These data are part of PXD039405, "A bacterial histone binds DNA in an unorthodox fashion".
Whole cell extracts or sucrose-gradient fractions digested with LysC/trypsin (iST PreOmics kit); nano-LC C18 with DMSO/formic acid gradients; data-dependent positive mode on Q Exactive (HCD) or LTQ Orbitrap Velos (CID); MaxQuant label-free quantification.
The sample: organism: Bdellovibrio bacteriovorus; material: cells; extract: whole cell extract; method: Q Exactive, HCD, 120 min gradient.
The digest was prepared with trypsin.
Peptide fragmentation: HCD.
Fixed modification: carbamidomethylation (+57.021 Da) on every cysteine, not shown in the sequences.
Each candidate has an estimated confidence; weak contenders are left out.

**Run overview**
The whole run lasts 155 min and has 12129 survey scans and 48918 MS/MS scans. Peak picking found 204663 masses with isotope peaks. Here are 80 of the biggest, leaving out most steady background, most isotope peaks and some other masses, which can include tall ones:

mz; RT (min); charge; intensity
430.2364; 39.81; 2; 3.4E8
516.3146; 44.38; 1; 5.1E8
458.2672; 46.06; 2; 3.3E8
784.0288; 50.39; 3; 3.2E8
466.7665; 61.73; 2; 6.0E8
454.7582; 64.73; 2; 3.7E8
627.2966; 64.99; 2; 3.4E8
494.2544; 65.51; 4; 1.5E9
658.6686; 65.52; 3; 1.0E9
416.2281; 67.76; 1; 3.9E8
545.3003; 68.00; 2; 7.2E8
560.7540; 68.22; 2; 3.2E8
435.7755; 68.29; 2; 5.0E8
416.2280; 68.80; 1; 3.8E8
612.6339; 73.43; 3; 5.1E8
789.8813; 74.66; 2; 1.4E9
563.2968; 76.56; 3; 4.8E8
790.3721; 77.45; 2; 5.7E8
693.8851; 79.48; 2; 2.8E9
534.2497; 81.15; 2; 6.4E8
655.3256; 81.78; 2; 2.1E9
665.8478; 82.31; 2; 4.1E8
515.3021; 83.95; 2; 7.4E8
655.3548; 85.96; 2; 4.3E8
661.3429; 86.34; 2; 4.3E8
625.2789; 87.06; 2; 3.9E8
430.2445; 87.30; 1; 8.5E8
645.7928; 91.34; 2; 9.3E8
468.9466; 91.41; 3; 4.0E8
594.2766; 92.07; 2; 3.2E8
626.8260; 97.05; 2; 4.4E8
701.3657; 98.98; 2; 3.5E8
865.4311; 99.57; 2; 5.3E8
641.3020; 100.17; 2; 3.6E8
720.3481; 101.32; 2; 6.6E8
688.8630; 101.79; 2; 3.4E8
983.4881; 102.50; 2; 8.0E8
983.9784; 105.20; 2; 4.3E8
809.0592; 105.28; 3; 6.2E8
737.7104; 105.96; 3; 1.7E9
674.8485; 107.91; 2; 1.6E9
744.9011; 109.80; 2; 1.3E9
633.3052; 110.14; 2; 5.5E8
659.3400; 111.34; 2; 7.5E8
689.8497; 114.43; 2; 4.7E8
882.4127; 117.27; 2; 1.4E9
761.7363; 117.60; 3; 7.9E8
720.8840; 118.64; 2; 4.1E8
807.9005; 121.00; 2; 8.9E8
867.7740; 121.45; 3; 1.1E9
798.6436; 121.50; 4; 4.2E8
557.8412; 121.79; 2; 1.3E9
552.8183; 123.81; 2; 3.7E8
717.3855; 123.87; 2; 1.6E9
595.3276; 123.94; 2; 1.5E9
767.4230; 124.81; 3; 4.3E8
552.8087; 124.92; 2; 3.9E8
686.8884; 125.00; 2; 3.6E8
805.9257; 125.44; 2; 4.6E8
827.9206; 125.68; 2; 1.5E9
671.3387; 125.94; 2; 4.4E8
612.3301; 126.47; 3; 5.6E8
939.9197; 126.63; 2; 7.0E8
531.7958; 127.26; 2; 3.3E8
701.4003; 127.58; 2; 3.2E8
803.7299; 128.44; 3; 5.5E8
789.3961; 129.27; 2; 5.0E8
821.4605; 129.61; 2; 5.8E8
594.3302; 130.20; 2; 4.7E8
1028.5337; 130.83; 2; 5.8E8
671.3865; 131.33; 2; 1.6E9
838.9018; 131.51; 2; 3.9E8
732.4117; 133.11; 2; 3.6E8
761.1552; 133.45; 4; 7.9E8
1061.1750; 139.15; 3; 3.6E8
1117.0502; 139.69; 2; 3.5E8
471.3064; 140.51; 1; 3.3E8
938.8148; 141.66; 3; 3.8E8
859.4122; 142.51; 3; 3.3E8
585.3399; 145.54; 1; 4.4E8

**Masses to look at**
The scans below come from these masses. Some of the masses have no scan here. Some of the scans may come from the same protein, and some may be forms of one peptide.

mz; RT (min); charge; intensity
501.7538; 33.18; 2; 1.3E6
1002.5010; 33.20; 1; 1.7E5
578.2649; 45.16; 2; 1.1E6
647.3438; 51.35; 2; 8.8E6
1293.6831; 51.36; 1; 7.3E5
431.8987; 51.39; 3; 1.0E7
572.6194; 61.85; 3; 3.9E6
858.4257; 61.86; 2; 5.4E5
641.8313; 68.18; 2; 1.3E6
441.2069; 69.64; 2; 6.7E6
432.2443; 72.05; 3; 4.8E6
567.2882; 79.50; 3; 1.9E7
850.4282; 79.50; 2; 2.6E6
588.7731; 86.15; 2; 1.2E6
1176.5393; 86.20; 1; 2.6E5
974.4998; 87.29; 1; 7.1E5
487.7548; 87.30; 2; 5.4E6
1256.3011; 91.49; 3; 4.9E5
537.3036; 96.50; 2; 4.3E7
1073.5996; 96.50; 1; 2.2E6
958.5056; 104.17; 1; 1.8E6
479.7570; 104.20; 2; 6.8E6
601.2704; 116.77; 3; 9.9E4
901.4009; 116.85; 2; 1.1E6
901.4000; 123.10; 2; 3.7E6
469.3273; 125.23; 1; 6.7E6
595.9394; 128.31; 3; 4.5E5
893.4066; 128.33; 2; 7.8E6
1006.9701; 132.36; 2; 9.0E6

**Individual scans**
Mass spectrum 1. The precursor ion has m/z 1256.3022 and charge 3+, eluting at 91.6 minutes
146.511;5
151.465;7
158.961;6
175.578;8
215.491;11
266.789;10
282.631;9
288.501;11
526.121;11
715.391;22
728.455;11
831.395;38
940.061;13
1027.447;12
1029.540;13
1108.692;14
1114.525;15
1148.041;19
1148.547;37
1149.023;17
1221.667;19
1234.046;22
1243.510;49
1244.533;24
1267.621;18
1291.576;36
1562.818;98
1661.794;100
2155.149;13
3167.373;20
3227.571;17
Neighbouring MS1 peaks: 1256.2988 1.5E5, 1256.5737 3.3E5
Fragment assignments: no ion series assigned
Possible peptides: unknown

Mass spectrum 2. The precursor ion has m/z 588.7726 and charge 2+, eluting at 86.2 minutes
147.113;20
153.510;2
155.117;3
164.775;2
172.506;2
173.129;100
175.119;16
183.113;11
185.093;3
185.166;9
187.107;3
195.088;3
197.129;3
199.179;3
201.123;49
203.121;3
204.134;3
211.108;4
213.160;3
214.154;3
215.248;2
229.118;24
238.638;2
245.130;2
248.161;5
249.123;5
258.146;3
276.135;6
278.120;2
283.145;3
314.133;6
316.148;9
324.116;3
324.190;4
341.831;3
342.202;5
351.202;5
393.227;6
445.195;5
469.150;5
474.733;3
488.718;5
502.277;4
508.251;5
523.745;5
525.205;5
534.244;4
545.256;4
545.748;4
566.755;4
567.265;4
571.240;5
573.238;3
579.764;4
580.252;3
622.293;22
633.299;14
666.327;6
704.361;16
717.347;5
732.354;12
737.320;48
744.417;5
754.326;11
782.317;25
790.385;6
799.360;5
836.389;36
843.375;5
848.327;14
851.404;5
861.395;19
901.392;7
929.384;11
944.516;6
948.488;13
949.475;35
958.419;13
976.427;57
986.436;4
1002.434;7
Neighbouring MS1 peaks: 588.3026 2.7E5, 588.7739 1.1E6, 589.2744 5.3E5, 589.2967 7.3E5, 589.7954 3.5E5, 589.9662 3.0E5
Fragment assignments: a2 at 173.129 | y8 at 976.427 | b2 at 201.123 | b7 at 782.317 | internal LD at 229.118 | y1 at 147.113 | y7 at 861.395 | y8-H2O at 958.419 | y6 at 732.354 | b8 at 929.384 | b2-H2O at 183.113 | a7 at 754.326 | b3 at 316.148 | a8 at 901.392 | y2 at 248.161 | internal FT at 249.123 | y8++ at 488.718 | b4 at 445.195 | parent-H2O++ at 579.764 | y9++ at 545.256 | internal VS at 187.107
Possible peptides:
1) SLDEVSEFTK with a sodium ion in place of a proton (+21.982 Da) (unlocalised): 0.90
Protein: Succinate--CoA ligase [ADP-forming] subunit beta (sucC, Q6MGW1)

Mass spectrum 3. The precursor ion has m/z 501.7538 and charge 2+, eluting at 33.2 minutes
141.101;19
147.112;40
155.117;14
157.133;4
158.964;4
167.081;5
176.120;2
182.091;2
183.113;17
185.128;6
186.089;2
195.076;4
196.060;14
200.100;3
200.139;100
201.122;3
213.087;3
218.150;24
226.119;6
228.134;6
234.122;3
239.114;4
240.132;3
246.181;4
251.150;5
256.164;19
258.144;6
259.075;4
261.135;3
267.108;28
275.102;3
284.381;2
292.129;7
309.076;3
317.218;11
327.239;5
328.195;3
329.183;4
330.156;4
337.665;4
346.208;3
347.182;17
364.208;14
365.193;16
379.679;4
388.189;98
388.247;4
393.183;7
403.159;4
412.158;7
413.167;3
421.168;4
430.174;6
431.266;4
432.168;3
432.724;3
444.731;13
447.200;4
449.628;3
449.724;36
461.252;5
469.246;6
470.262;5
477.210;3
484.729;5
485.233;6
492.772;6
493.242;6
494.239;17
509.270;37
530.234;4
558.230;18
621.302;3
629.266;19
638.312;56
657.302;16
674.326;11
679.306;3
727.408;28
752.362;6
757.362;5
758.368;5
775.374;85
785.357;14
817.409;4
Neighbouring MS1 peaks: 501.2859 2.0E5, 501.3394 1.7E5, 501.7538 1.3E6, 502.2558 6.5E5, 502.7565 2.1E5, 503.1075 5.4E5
Fragment assignments: a2 at 200.139 | y6++ at 388.189 | y6 at 775.374 | y5 at 638.312 | y1 at 147.112 | y4 at 509.270 | internal HE at 267.108 | y2 at 218.150 | internal HEYQ at 558.230 | b4 at 494.239 | b3-H2O at 347.182 | b3 at 365.193 | b5 at 657.302 | b6 at 785.357 | y7++ at 444.731 | b6++ at 393.183 | internal YQ at 292.129 | internal HEY-H2O at 412.158 | b2 at 228.134 | parent-NH3++ at 493.242 | internal HEY at 430.174 | internal IH at 251.150 | y6-H2O at 757.362 | internal EYQ at 421.168 | y6-NH3++ at 379.679 | y3-NH3 at 329.183 | internal HE-CO at 239.114 | internal EYQ-H2O at 403.159 | b4-NH3 at 477.210 | y3 at 346.208 | y3-H2O at 328.195 | y2-NH3 at 201.122
Possible peptides:
1) NIHEYQAK: 0.85
2) NLHEYQAK: 0.10
Mass alone cannot separate the I and L versions.
Protein: Succinate--CoA ligase [ADP-forming] subunit beta (sucC, Q6MGW1)

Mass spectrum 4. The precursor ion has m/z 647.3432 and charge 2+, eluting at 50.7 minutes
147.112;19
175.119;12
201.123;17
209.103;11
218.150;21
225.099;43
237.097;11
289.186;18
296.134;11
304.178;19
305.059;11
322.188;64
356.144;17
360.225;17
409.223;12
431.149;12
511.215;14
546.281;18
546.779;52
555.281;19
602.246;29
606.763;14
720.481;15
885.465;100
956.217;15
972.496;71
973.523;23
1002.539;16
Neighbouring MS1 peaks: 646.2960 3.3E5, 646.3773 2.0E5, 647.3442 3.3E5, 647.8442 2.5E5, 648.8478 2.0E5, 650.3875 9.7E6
Fragment assignments: y9 at 885.465 | y10 at 972.496 | b3 at 322.188 | internal HS at 225.099 | y2 at 218.150 | y11++ at 555.281 | b3-H2O at 304.178 | y1 at 147.112 | y11-H2O++ at 546.281 | y3 at 289.186 | y2-NH3 at 201.123 | internal PEE at 356.144 | y4 at 360.225 | b4 at 409.223 | internal AH at 209.103 | internal AHS at 296.134
Possible peptides:
1) LAHSPEEAVAAAK: 0.99
Protein: Succinate--CoA ligase [ADP-forming] subunit beta (sucC, Q6MGW1)

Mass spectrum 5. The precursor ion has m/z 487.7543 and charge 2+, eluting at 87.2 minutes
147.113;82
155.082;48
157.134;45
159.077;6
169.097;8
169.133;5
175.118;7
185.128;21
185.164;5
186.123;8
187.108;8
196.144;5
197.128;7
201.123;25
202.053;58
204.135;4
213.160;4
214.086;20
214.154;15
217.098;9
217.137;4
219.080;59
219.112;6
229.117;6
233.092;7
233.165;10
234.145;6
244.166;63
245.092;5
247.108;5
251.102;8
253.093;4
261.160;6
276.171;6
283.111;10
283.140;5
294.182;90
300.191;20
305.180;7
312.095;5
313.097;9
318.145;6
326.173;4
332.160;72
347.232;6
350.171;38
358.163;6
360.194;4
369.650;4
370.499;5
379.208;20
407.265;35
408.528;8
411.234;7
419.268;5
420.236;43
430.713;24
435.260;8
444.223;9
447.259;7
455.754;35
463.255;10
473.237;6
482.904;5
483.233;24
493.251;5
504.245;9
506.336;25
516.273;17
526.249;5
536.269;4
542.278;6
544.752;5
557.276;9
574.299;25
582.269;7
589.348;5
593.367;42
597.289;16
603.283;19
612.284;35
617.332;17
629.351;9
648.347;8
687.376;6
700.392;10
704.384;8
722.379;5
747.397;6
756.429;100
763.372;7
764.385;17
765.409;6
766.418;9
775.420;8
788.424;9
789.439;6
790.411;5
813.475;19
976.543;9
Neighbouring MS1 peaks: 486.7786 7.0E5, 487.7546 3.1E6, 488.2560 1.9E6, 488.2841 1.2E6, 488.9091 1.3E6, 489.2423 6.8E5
Fragment assignments: y6 at 756.429 | y2 at 294.182 | y1 at 147.113 | internal YSV-H2O at 332.160 | b2 at 219.080 | b2-CH4SO at 155.082 | y5 at 593.367 | internal YSV at 350.171 | y3 at 407.265 | parent-CH4SO++ at 455.754 | y4 at 506.336 | internal SVL at 300.191 | b6-CH4SO at 617.332 | internal YSVL at 463.255 | b5-CH4SO at 504.245 | internal SVLF at 447.259 | b3-CH4SO at 318.145 | y2-H2O at 276.171
Possible peptides:
1) AM(ox)YSVLFK: 0.99
Protein: HD-GYP hydrolase domain containing protein (Bd2325, Q6MKR0)

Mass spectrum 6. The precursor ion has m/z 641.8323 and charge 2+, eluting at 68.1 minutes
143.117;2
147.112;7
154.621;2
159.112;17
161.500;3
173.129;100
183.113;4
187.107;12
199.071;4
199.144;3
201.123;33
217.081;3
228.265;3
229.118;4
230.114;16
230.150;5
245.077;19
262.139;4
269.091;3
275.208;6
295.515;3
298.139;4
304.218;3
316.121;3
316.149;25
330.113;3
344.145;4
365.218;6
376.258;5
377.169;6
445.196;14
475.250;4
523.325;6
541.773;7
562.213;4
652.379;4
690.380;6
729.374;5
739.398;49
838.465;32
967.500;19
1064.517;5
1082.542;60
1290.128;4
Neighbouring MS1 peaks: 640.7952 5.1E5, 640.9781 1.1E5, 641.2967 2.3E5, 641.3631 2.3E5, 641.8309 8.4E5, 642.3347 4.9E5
Compared with scan 2, this peptide measures about 106.12 Da heavier. The peaks in common include scan 2's b2, b3, b4 and y1. Shifted by that mass, divided by the ion's charge: that scan's y6 to 838.465 (y7 here), y7 to 967.500 (y8 here), y8 to 1082.542 (y9 here), y8++ to 541.773 (y9++ here).
Fragment assignments: a2 at 173.129 | y9 at 1082.542 | y6 at 739.398 | b2 at 201.123 | y7 at 838.465 | b3 at 316.149 | y8 at 967.500 | internal DE at 245.077 | internal VS-CO at 159.112 | b4 at 445.196 | internal VS at 187.107 | y1 at 147.112 | y9++ at 541.773 | y4 at 523.325 | y2 at 275.208 | internal TK at 230.150 | y3 at 376.258 | y9-H2O at 1064.517 | b3-H2O at 298.139 | internal DEV at 344.145 | internal SE-H2O at 199.071 | y5 at 652.379 | b2-H2O at 183.113 | internal LD at 229.118 | y8-H2O++ at 475.250 | internal SE at 217.081
Possible peptides:
1) SLDEVSEFTKK: 0.99
Protein: Succinate--CoA ligase [ADP-forming] subunit beta (sucC, Q6MGW1)

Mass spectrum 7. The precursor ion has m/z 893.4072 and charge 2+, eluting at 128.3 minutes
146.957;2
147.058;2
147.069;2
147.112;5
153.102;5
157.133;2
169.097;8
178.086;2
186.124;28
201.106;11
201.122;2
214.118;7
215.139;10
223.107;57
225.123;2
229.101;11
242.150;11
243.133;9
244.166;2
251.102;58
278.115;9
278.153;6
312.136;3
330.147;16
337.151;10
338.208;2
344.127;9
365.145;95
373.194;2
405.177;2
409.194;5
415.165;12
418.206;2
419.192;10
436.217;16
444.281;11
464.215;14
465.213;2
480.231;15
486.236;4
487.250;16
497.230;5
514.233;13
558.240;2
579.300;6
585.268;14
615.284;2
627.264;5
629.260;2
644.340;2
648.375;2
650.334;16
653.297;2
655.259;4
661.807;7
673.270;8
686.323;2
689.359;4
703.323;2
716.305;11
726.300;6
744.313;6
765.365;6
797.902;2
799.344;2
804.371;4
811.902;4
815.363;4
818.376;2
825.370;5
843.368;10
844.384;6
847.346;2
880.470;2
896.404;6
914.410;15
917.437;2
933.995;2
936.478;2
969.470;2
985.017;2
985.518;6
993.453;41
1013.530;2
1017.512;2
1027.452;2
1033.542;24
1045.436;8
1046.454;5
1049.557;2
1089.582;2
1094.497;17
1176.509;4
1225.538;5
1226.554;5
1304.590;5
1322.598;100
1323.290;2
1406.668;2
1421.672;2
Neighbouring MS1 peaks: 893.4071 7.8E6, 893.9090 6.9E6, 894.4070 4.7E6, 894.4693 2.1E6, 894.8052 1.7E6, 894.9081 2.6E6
Fragment assignments: y12 at 1322.598 | b3 at 365.145 | b2 at 251.102 | a2 at 223.107 | y9 at 993.453 | internal NV-CO at 186.124 | y10 at 1094.497 | y6 at 650.334 | internal PMT at 330.147 | a4 at 436.217 | y4 at 480.231 | b4 at 464.215 | internal PMDAVA at 585.268 | internal PMDAV at 514.233 | internal PMDA at 415.165 | internal PM-CO at 201.106 | internal PM at 229.101 | internal AVA at 242.150 | a3 at 337.151 | internal PMD at 344.127 | internal YN at 278.115 | internal PMTPMD at 673.270 | internal NV at 214.118 | y12++ at 661.807 | y7 at 765.365 | y8 at 896.404 | y5 at 579.300 | y2 at 278.153 | y12-H2O at 1304.590 | y11 at 1225.538 | y1 at 147.112 | y3 at 409.194 | y9++ at 497.230 | internal PMT-H2O at 312.136 | y13 at 1421.672 | y12-NH3++ at 653.297 | internal PMTPM at 558.240
Possible peptides:
1) SYNVPMTPMDAVAMMK: 0.99
Protein: HD-GYP hydrolase domain containing protein (Bd2325, Q6MKR0)

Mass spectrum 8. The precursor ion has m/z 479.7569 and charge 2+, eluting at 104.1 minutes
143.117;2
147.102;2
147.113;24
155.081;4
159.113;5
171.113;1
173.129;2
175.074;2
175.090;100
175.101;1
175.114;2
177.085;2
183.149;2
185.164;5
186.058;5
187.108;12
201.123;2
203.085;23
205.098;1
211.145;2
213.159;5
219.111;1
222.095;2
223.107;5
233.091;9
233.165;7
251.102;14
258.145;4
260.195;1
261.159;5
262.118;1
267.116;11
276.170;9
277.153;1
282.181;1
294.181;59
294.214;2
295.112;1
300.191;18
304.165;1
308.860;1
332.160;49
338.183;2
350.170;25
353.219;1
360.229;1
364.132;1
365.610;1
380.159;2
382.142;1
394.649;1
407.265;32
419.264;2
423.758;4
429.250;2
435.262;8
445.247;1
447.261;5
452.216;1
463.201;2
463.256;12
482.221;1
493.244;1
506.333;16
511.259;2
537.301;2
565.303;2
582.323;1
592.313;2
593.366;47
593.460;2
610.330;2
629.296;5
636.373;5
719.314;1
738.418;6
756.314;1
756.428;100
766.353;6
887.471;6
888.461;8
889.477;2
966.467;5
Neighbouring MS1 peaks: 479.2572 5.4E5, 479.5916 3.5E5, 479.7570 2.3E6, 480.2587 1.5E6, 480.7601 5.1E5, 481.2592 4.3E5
Against scan 5, this peptide measures about 15.99 Da lighter. The peaks in common include that scan's y1, y2, y3, y4, y5 and y6. Moved by the same mass: that scan's b2 to 203.085.
Fragment assignments: y6 at 756.428 | a2 at 175.090 | y2 at 294.181 | internal YSV-H2O at 332.160 | y5 at 593.366 | y3 at 407.265 | internal YSV at 350.170 | y1 at 147.113 | b2 at 203.085 | internal SVL at 300.191 | y4 at 506.333 | internal YS at 251.102 | internal YSVL at 463.256 | internal SV at 187.108 | internal MY-CO at 267.116 | y2-H2O at 276.170 | internal YS-H2O at 233.091 | internal LF-CO at 233.165 | y6-H2O at 738.418 | y7 at 887.471 | internal YS-CO at 223.107 | internal SV-CO at 159.113 | internal VL-CO at 185.164 | internal VL at 213.159 | internal SVLF at 447.261 | internal LF at 261.159 | internal SVL-H2O at 282.181 | internal MY at 295.112 | internal VLF at 360.229 | internal MYS at 382.142 | internal MYS-H2O at 364.132 | y2-NH3 at 277.153
Possible peptides:
1) AMYSVLFK: 0.99
Protein: HD-GYP hydrolase domain containing protein (Bd2325, Q6MKR0)
Likely co-fragmented peptide: ISGLVTVHFGYDK (3+), giving b2 at 201.123 | b3 at 258.145 | y4 at 482.221 | y5 at 629.296 | y6 at 766.353 | y8 at 966.467

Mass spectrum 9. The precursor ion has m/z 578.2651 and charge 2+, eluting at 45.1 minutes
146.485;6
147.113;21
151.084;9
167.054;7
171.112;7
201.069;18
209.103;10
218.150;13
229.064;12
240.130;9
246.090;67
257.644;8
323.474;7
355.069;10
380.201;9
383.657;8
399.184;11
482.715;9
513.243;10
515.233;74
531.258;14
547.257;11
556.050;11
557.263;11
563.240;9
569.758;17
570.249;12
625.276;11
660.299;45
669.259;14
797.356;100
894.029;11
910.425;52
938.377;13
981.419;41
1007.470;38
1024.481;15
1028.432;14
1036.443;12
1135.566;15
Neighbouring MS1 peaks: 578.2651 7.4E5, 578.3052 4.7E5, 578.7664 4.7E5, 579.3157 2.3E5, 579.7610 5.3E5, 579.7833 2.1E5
Fragment assignments: no ion series assigned
Possible peptides: no reliable match

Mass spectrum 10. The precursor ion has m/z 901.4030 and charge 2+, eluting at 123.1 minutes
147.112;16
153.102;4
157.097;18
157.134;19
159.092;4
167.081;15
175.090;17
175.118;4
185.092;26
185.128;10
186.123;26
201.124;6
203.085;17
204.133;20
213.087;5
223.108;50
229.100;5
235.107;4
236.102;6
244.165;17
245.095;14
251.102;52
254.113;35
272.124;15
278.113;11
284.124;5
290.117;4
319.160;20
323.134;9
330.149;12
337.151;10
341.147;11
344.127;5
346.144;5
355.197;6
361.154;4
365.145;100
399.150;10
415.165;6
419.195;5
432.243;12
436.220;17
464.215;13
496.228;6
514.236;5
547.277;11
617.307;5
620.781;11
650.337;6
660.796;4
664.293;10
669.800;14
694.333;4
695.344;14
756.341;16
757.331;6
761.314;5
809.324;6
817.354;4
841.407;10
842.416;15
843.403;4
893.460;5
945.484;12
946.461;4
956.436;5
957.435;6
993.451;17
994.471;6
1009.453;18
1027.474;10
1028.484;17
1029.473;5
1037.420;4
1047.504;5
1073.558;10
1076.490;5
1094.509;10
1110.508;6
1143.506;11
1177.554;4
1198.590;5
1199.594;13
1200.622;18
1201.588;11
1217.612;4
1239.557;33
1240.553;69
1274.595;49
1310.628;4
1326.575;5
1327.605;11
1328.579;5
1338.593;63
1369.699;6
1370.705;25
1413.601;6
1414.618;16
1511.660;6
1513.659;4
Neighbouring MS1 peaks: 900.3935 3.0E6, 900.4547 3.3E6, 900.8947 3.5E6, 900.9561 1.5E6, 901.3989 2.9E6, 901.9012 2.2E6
Compared with scan 7, this peptide measures about 15.99 Da heavier. Recurring here: scan 7's b2, b3, b4, y1, y6, y9 and y10. Moved by the same mass, divided by the ion's charge: scan 7's y12 to 1338.593, y12++ to 669.800.
Fragment assignments: b3 at 365.145 | y12 at 1338.593 | b2 at 251.102 | a2 at 223.108 | y12-CH4SO at 1274.595 | y9 at 993.451 | a4 at 436.220 | y1 at 147.112 | y12++ at 669.800 | b4 at 464.215 | internal TPM at 330.149 | a3 at 337.151 | y10 at 1094.509 | y6 at 650.337 | internal PMDA at 415.165 | internal PMDAV at 514.236 | internal PM(ox)T at 346.144 | y10-H2O at 1076.490 | internal PMD at 344.127 | y12-H2O++ at 660.796
Possible peptides:
1) SYNVPM(ox)TPMDAVAMMK: 0.55
2) SYNVPMTPMDAVAM(ox)MK: 0.15
3) SYNVPMTPMDAVAMM(ox)K: 0.10
4) SYNVPMTPM(ox)DAVAMMK: 0.10
Same sequence; the site is what is uncertain.
Protein: HD-GYP hydrolase domain containing protein (Bd2325, Q6MKR0)

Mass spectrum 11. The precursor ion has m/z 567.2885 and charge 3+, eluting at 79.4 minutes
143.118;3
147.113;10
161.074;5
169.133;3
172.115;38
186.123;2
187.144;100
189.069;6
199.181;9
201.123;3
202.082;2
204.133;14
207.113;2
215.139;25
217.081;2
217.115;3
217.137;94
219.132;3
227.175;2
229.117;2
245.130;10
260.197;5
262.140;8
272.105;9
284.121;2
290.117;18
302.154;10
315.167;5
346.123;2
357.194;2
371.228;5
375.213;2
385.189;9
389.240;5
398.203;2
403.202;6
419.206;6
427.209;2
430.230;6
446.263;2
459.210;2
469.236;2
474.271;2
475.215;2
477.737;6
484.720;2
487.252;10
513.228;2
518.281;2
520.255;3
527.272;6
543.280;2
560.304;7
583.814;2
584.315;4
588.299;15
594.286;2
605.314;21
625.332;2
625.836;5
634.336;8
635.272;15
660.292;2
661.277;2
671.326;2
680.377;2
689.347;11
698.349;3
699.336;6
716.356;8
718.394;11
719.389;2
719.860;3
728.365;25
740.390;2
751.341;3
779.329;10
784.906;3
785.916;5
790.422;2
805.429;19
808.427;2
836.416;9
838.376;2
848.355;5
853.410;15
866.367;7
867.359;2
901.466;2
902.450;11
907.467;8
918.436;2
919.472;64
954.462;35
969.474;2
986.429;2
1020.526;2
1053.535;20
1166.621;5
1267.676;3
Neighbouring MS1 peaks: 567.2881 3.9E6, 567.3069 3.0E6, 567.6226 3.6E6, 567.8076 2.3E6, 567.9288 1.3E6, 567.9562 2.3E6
Fragment assignments: a2 at 217.137 | y9 at 954.462 | y14++ at 728.365 | y10 at 1053.535 | internal GMT at 290.117 | y8 at 853.410 | y6 at 588.299 | y2 at 204.133 | y1 at 147.113 | b3 at 302.154 | y5 at 487.252 | b2 at 245.130 | internal GMT-H2O at 272.105 | y12++ at 634.336 | y7 at 716.356 | internal IGMT at 403.202 | y7-NH3 at 699.336 | y10++ at 527.272 | y4 at 430.230 | y9++ at 477.737 | y11 at 1166.621 | y3-H2O at 315.167 | y12 at 1267.676 | y15++ at 784.906 | y14-NH3++ at 719.860 | y7-H2O at 698.349 | y2-H2O at 186.123 | y8++ at 427.209 | y12-H2O++ at 625.332 | y11++ at 583.814 | y5-H2O at 469.236
Possible peptides:
1) MIGMTLVTHQTGPEGK: 0.99
Protein: Succinate--CoA ligase [ADP-forming] subunit beta (sucC, Q6MGW1)

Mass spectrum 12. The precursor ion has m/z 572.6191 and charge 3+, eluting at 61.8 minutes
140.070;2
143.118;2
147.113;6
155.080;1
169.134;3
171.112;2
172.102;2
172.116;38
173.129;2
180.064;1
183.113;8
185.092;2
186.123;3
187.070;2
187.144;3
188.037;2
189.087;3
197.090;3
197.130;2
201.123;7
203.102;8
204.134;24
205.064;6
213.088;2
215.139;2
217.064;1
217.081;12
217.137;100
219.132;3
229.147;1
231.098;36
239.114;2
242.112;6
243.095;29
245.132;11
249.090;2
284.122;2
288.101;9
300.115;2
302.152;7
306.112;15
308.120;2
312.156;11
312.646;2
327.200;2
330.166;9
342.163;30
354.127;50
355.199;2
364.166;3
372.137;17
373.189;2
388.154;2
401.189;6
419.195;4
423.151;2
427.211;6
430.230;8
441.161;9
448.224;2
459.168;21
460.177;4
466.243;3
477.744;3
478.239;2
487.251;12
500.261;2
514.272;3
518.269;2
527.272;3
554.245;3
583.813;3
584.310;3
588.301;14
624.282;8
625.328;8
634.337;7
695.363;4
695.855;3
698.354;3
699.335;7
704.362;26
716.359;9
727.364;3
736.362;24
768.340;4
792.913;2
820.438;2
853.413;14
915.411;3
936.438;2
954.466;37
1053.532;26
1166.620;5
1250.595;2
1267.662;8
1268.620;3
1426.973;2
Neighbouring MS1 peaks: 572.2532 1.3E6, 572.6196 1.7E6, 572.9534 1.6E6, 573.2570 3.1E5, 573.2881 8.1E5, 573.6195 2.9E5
Relative to scan 11, the neutral mass is about 15.99 Da heavier. The peaks in common include that scan's y8++, y9, y10, y10++, y11, y11++, y12 and y12++. Moved by the same mass, divided by the ion's charge: that scan's y14++ to 736.362, y15++ to 792.913.
Fragment assignments: a2 at 217.137 | y9 at 954.466 | y14-CH4SO++ at 704.362 | y10 at 1053.532 | y14++ at 736.362 | y2 at 204.134 | internal GM(ox)T at 306.112 | y8 at 853.413 | y6 at 588.301 | y5 at 487.251 | b2 at 245.132 | y7 at 716.359 | internal GM(ox)T-H2O at 288.101 | y12 at 1267.662 | internal VT-H2O at 183.113 | y12-H2O++ at 625.328 | y4 at 430.230 | y12++ at 634.337 | internal VT at 201.123 | y7-NH3 at 699.335 | b3 at 302.152 | y1 at 147.113 | internal GM(ox) at 205.064 | y8++ at 427.211 | y11 at 1166.620 | internal IGM(ox)T at 419.195 | y11++ M+1 at 584.310 | internal TL-CO at 187.144 | y2-H2O at 186.123 | y11++ at 583.813 | internal VTHQ at 466.243 | y10++ at 527.272 | y14-H2O++ at 727.364 | y7-H2O at 698.354 | b12-H2O at 1268.620 | internal IG at 171.112 | y10-H2O++ at 518.269 | y15++ at 792.913 | internal TH at 239.114 | internal TL at 215.139 | internal VT-CO at 173.129 | internal TL-H2O at 197.130 | internal EG at 187.070 | internal GPE at 284.122 | internal M(ox)T at 249.090 | internal IG-CO at 143.118 | internal GP at 155.080
Possible peptides:
1) MIGM(ox)TLVTHQTGPEGK: 0.99
Protein: Succinate--CoA ligase [ADP-forming] subunit beta (sucC, Q6MGW1)

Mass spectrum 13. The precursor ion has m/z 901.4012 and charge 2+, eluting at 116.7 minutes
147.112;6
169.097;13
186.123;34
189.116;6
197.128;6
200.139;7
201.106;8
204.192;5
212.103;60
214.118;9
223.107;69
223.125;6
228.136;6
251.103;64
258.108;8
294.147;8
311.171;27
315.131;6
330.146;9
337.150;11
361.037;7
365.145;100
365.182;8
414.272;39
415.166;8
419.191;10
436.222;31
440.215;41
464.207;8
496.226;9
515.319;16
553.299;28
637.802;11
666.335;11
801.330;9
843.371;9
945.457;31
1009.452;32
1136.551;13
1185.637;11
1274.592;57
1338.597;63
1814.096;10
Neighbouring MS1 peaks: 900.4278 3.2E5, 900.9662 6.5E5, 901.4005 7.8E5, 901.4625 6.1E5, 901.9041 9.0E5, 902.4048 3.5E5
Against scan 7, this peptide measures about 15.99 Da heavier. The peaks in common include scan 7's b2, b3, b4 and y1. Shifted by that mass: scan 7's y2 to 294.147, y4 to 496.226, y6 to 666.335, y9 to 1009.452, y12 to 1338.597.
Fragment assignments: b3 at 365.145 | a2 at 223.107 | b2 at 251.103 | y12 at 1338.597 | y12-CH4SO at 1274.592 | internal NV-CO at 186.123 | y9 at 1009.452 | y9-CH4SO at 945.457 | a4 at 436.222 | internal NVP at 311.171 | a3 at 337.150 | y6 at 666.335 | y4 at 496.226 | internal PMT at 330.146 | internal NV at 214.118 | internal PMDA at 415.166 | b4 at 464.207 | y2 at 294.147 | internal VP at 197.128 | y1 at 147.112
Possible peptides:
1) SYNVPMTPMDAVAMM(ox)K: 0.85
2) SYNVPMTPMDAVAM(ox)MK: 0.15
Same sequence; the site is what is uncertain.
Protein: HD-GYP hydrolase domain containing protein (Bd2325, Q6MKR0)

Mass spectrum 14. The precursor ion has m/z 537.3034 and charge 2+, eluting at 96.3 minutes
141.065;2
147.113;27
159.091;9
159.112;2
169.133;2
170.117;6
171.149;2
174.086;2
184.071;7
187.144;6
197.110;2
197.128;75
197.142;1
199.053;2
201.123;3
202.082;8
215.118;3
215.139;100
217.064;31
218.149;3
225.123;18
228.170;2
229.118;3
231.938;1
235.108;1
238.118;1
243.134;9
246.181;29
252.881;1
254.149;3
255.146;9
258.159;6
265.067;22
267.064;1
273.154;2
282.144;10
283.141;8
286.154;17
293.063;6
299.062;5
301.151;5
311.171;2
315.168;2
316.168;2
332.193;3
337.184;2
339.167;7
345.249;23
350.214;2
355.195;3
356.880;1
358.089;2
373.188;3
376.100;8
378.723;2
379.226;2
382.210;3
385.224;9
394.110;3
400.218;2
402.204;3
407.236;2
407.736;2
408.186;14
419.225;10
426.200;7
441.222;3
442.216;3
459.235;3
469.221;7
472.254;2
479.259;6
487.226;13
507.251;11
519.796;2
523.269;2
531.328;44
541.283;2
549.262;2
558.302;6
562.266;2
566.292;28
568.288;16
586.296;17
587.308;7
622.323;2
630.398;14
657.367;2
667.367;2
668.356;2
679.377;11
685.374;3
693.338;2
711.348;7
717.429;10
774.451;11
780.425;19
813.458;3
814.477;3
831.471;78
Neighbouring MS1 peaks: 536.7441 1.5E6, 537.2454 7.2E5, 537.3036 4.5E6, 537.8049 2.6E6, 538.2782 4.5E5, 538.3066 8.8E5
Fragment assignments: a2 at 215.139 | y8 at 831.471 | y4 at 531.328 | y2 at 246.181 | y1 at 147.113 | y3 at 345.249 | b2-H2O at 225.123 | internal VW at 286.154 | y5 at 630.398 | y7 at 774.451 | b3-H2O at 282.144 | y6 at 717.429 | W immonium at 159.091 | internal VWV at 385.224 | b2 at 243.134 | internal GGS at 202.082 | b4-H2O at 339.167 | internal GGS-H2O at 184.071 | b7-H2O at 711.348 | b5-H2O at 426.200 | internal VW-CO at 258.159 | internal GGSV at 301.151 | internal SVW at 373.188 | y8-H2O at 813.458 | y2-H2O at 228.170 | internal SVWV at 472.254 | y8-H2O++ M+1 at 407.736 | y7-H2O++ at 378.723 | y8-H2O++ at 407.236 | y6-H2O++ at 350.214 | internal IGGS at 315.168
Possible peptides:
1) EIGGSVWVVK: 0.99
Protein: Succinate--CoA ligase [ADP-forming] subunit beta (sucC, Q6MGW1)

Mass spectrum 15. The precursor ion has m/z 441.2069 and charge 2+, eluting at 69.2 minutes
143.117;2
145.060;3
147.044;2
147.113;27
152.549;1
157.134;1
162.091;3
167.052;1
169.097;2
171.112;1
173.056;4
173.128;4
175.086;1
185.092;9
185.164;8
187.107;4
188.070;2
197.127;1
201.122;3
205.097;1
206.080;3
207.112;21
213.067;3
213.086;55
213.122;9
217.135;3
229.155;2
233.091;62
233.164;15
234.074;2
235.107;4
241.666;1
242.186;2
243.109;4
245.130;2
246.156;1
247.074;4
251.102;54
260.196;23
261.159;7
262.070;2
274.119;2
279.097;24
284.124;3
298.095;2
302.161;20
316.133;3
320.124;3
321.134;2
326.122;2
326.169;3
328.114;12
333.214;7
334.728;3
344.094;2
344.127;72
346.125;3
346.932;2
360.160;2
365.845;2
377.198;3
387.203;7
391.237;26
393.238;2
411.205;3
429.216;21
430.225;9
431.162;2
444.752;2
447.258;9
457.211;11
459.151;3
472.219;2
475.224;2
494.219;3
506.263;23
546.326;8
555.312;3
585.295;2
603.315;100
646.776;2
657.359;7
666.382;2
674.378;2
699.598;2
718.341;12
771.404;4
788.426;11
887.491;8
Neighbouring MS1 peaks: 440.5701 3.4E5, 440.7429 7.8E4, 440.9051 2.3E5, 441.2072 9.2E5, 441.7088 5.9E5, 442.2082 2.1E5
Fragment assignments: y5 at 603.315 | internal PDM at 344.127 | a2 at 251.102 | y1 at 147.113 | y3 at 391.237 | b2 at 279.097 | y2 at 260.196 | y4 at 506.263 | y5++ at 302.161 | y6 at 718.341 | internal DPD at 328.114 | internal PDML at 457.211 | internal DPDM at 459.151 | internal DML at 360.160 | y2-H2O at 242.186
Possible peptides:
1) YDPDMLK: 0.99
Protein: HD-GYP hydrolase domain containing protein (Bd2325, Q6MKR0)

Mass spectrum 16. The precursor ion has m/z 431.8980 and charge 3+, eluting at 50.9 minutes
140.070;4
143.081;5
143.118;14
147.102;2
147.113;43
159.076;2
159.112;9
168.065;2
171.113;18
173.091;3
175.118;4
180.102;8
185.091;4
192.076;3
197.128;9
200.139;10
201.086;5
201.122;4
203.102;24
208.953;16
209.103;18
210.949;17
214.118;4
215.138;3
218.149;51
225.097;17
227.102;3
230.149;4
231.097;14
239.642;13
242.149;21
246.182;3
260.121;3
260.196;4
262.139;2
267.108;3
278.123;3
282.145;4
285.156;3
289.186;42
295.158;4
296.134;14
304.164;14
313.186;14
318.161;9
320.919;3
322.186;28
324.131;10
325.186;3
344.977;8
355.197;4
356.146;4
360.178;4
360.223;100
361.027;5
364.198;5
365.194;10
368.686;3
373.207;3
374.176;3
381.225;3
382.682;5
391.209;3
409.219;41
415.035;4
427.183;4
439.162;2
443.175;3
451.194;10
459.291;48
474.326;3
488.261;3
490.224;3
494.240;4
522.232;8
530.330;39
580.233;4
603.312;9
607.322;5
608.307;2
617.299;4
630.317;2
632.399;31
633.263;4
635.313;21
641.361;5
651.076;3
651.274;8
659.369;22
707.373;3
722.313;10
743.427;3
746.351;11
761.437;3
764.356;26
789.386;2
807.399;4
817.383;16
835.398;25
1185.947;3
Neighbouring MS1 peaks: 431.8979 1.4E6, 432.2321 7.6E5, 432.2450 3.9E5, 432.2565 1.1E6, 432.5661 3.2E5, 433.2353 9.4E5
The same neutral mass as scan 4, in a different charge state and at about the same time. Recurring here: scan 4's b3, b4, y1, y2, y3 and y4.
Fragment assignments: y4 at 360.223 | y2 at 218.149 | y5 at 459.291 | y1 at 147.113 | y3 at 289.186 | b4 at 409.219 | y6 at 530.330 | b3 at 322.186 | b7 at 764.356 | b8 at 835.398 | y7 at 659.369 | b6 at 635.313 | internal AVA at 242.149 | internal AH at 209.103 | internal AV at 171.113 | internal HS at 225.097 | b8-H2O at 817.383 | internal AV-CO at 143.118 | internal AHS at 296.134 | internal AVAA at 313.186 | b7-H2O at 746.351 | y2-H2O at 200.139 | internal HSPE at 451.194 | b6++ at 318.161 | internal AA at 143.081 | a6 at 607.322 | internal EA at 201.086 | b7++ at 382.682 | y7-H2O at 641.361 | internal AAA at 214.118 | internal SP at 185.091 | internal PEE at 356.146 | a8 at 807.399 | y5++ at 230.149 | y2-NH3 at 201.122 | internal PEEA at 427.183 | b6-H2O at 617.299 | internal SPEE at 443.175 | internal EA-CO at 173.091 | internal PE at 227.102 | a4 at 381.225 | internal AHS-H2O at 278.123 | b4-H2O at 391.209 | b5-H2O at 488.261
Possible peptides:
1) LAHSPEEAVAAAK: 0.99
Protein: Succinate--CoA ligase [ADP-forming] subunit beta (sucC, Q6MGW1)

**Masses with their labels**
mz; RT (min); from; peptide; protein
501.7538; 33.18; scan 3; NIHEYQAK; sucC
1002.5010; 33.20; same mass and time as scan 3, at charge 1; NIHEYQAK; sucC
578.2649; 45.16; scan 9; unknown; -
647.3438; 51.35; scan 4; LAHSPEEAVAAAK; sucC
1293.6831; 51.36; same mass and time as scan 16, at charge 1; LAHSPEEAVAAAK; sucC
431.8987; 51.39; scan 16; LAHSPEEAVAAAK; sucC
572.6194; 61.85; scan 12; MIGM(ox)TLVTHQTGPEGK; sucC
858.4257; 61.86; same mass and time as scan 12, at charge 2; MIGM(ox)TLVTHQTGPEGK; sucC
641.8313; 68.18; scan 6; SLDEVSEFTKK; sucC
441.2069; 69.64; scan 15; YDPDMLK; HD-GYP hydrolase domain containing protein (Q6MKR0)
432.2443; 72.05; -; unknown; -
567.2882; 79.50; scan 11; MIGMTLVTHQTGPEGK; sucC
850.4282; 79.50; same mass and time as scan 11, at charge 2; MIGMTLVTHQTGPEGK; sucC
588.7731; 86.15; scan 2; SLDEVSEFTK + a sodium ion in place of a proton (+21.982 Da) (site open); sucC
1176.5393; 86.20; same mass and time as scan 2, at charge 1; SLDEVSEFTK, carrying a sodium ion in place of a proton (+21.982 Da) at an undetermined site; sucC
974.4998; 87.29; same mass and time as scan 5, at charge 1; AM(ox)YSVLFK; HD-GYP hydrolase domain containing protein (Q6MKR0)
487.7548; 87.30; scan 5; AM(ox)YSVLFK; HD-GYP hydrolase domain containing protein (Q6MKR0)
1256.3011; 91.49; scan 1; unknown; -
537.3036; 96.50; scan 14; EIGGSVWVVK; sucC
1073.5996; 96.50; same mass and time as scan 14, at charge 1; EIGGSVWVVK; sucC
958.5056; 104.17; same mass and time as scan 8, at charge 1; AMYSVLFK; HD-GYP hydrolase domain containing protein (Q6MKR0)
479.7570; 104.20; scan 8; AMYSVLFK; HD-GYP hydrolase domain containing protein (Q6MKR0)
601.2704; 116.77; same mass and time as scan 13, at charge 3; SYNVPMTPMDAVAMM(ox)K (site uncertain); HD-GYP hydrolase domain containing protein (Q6MKR0)
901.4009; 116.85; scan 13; SYNVPMTPMDAVAMM(ox)K (site uncertain); HD-GYP hydrolase domain containing protein (Q6MKR0)
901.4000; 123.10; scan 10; SYNVPM(ox)TPMDAVAMMK (site uncertain); HD-GYP hydrolase domain containing protein (Q6MKR0)
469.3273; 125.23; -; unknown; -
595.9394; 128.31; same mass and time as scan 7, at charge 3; SYNVPMTPMDAVAMMK; HD-GYP hydrolase domain containing protein (Q6MKR0)
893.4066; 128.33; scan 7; SYNVPMTPMDAVAMMK; HD-GYP hydrolase domain containing protein (Q6MKR0)
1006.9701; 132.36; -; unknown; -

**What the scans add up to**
- Scans 2, 3, 4, 6, 11, 12, 14 and 16: 6 peptides of Succinate--CoA ligase [ADP-forming] subunit beta (sucC, Q6MGW1). These scans cover residues 2-9, 24-46 and 65-91 of its 387 residues.
- Scans 5, 7, 8, 10, 13 and 15: 3 peptides of HD-GYP hydrolase domain containing protein (Bd2325, Q6MKR0). These scans cover residues 292-307 and 314-328 of its 332 residues.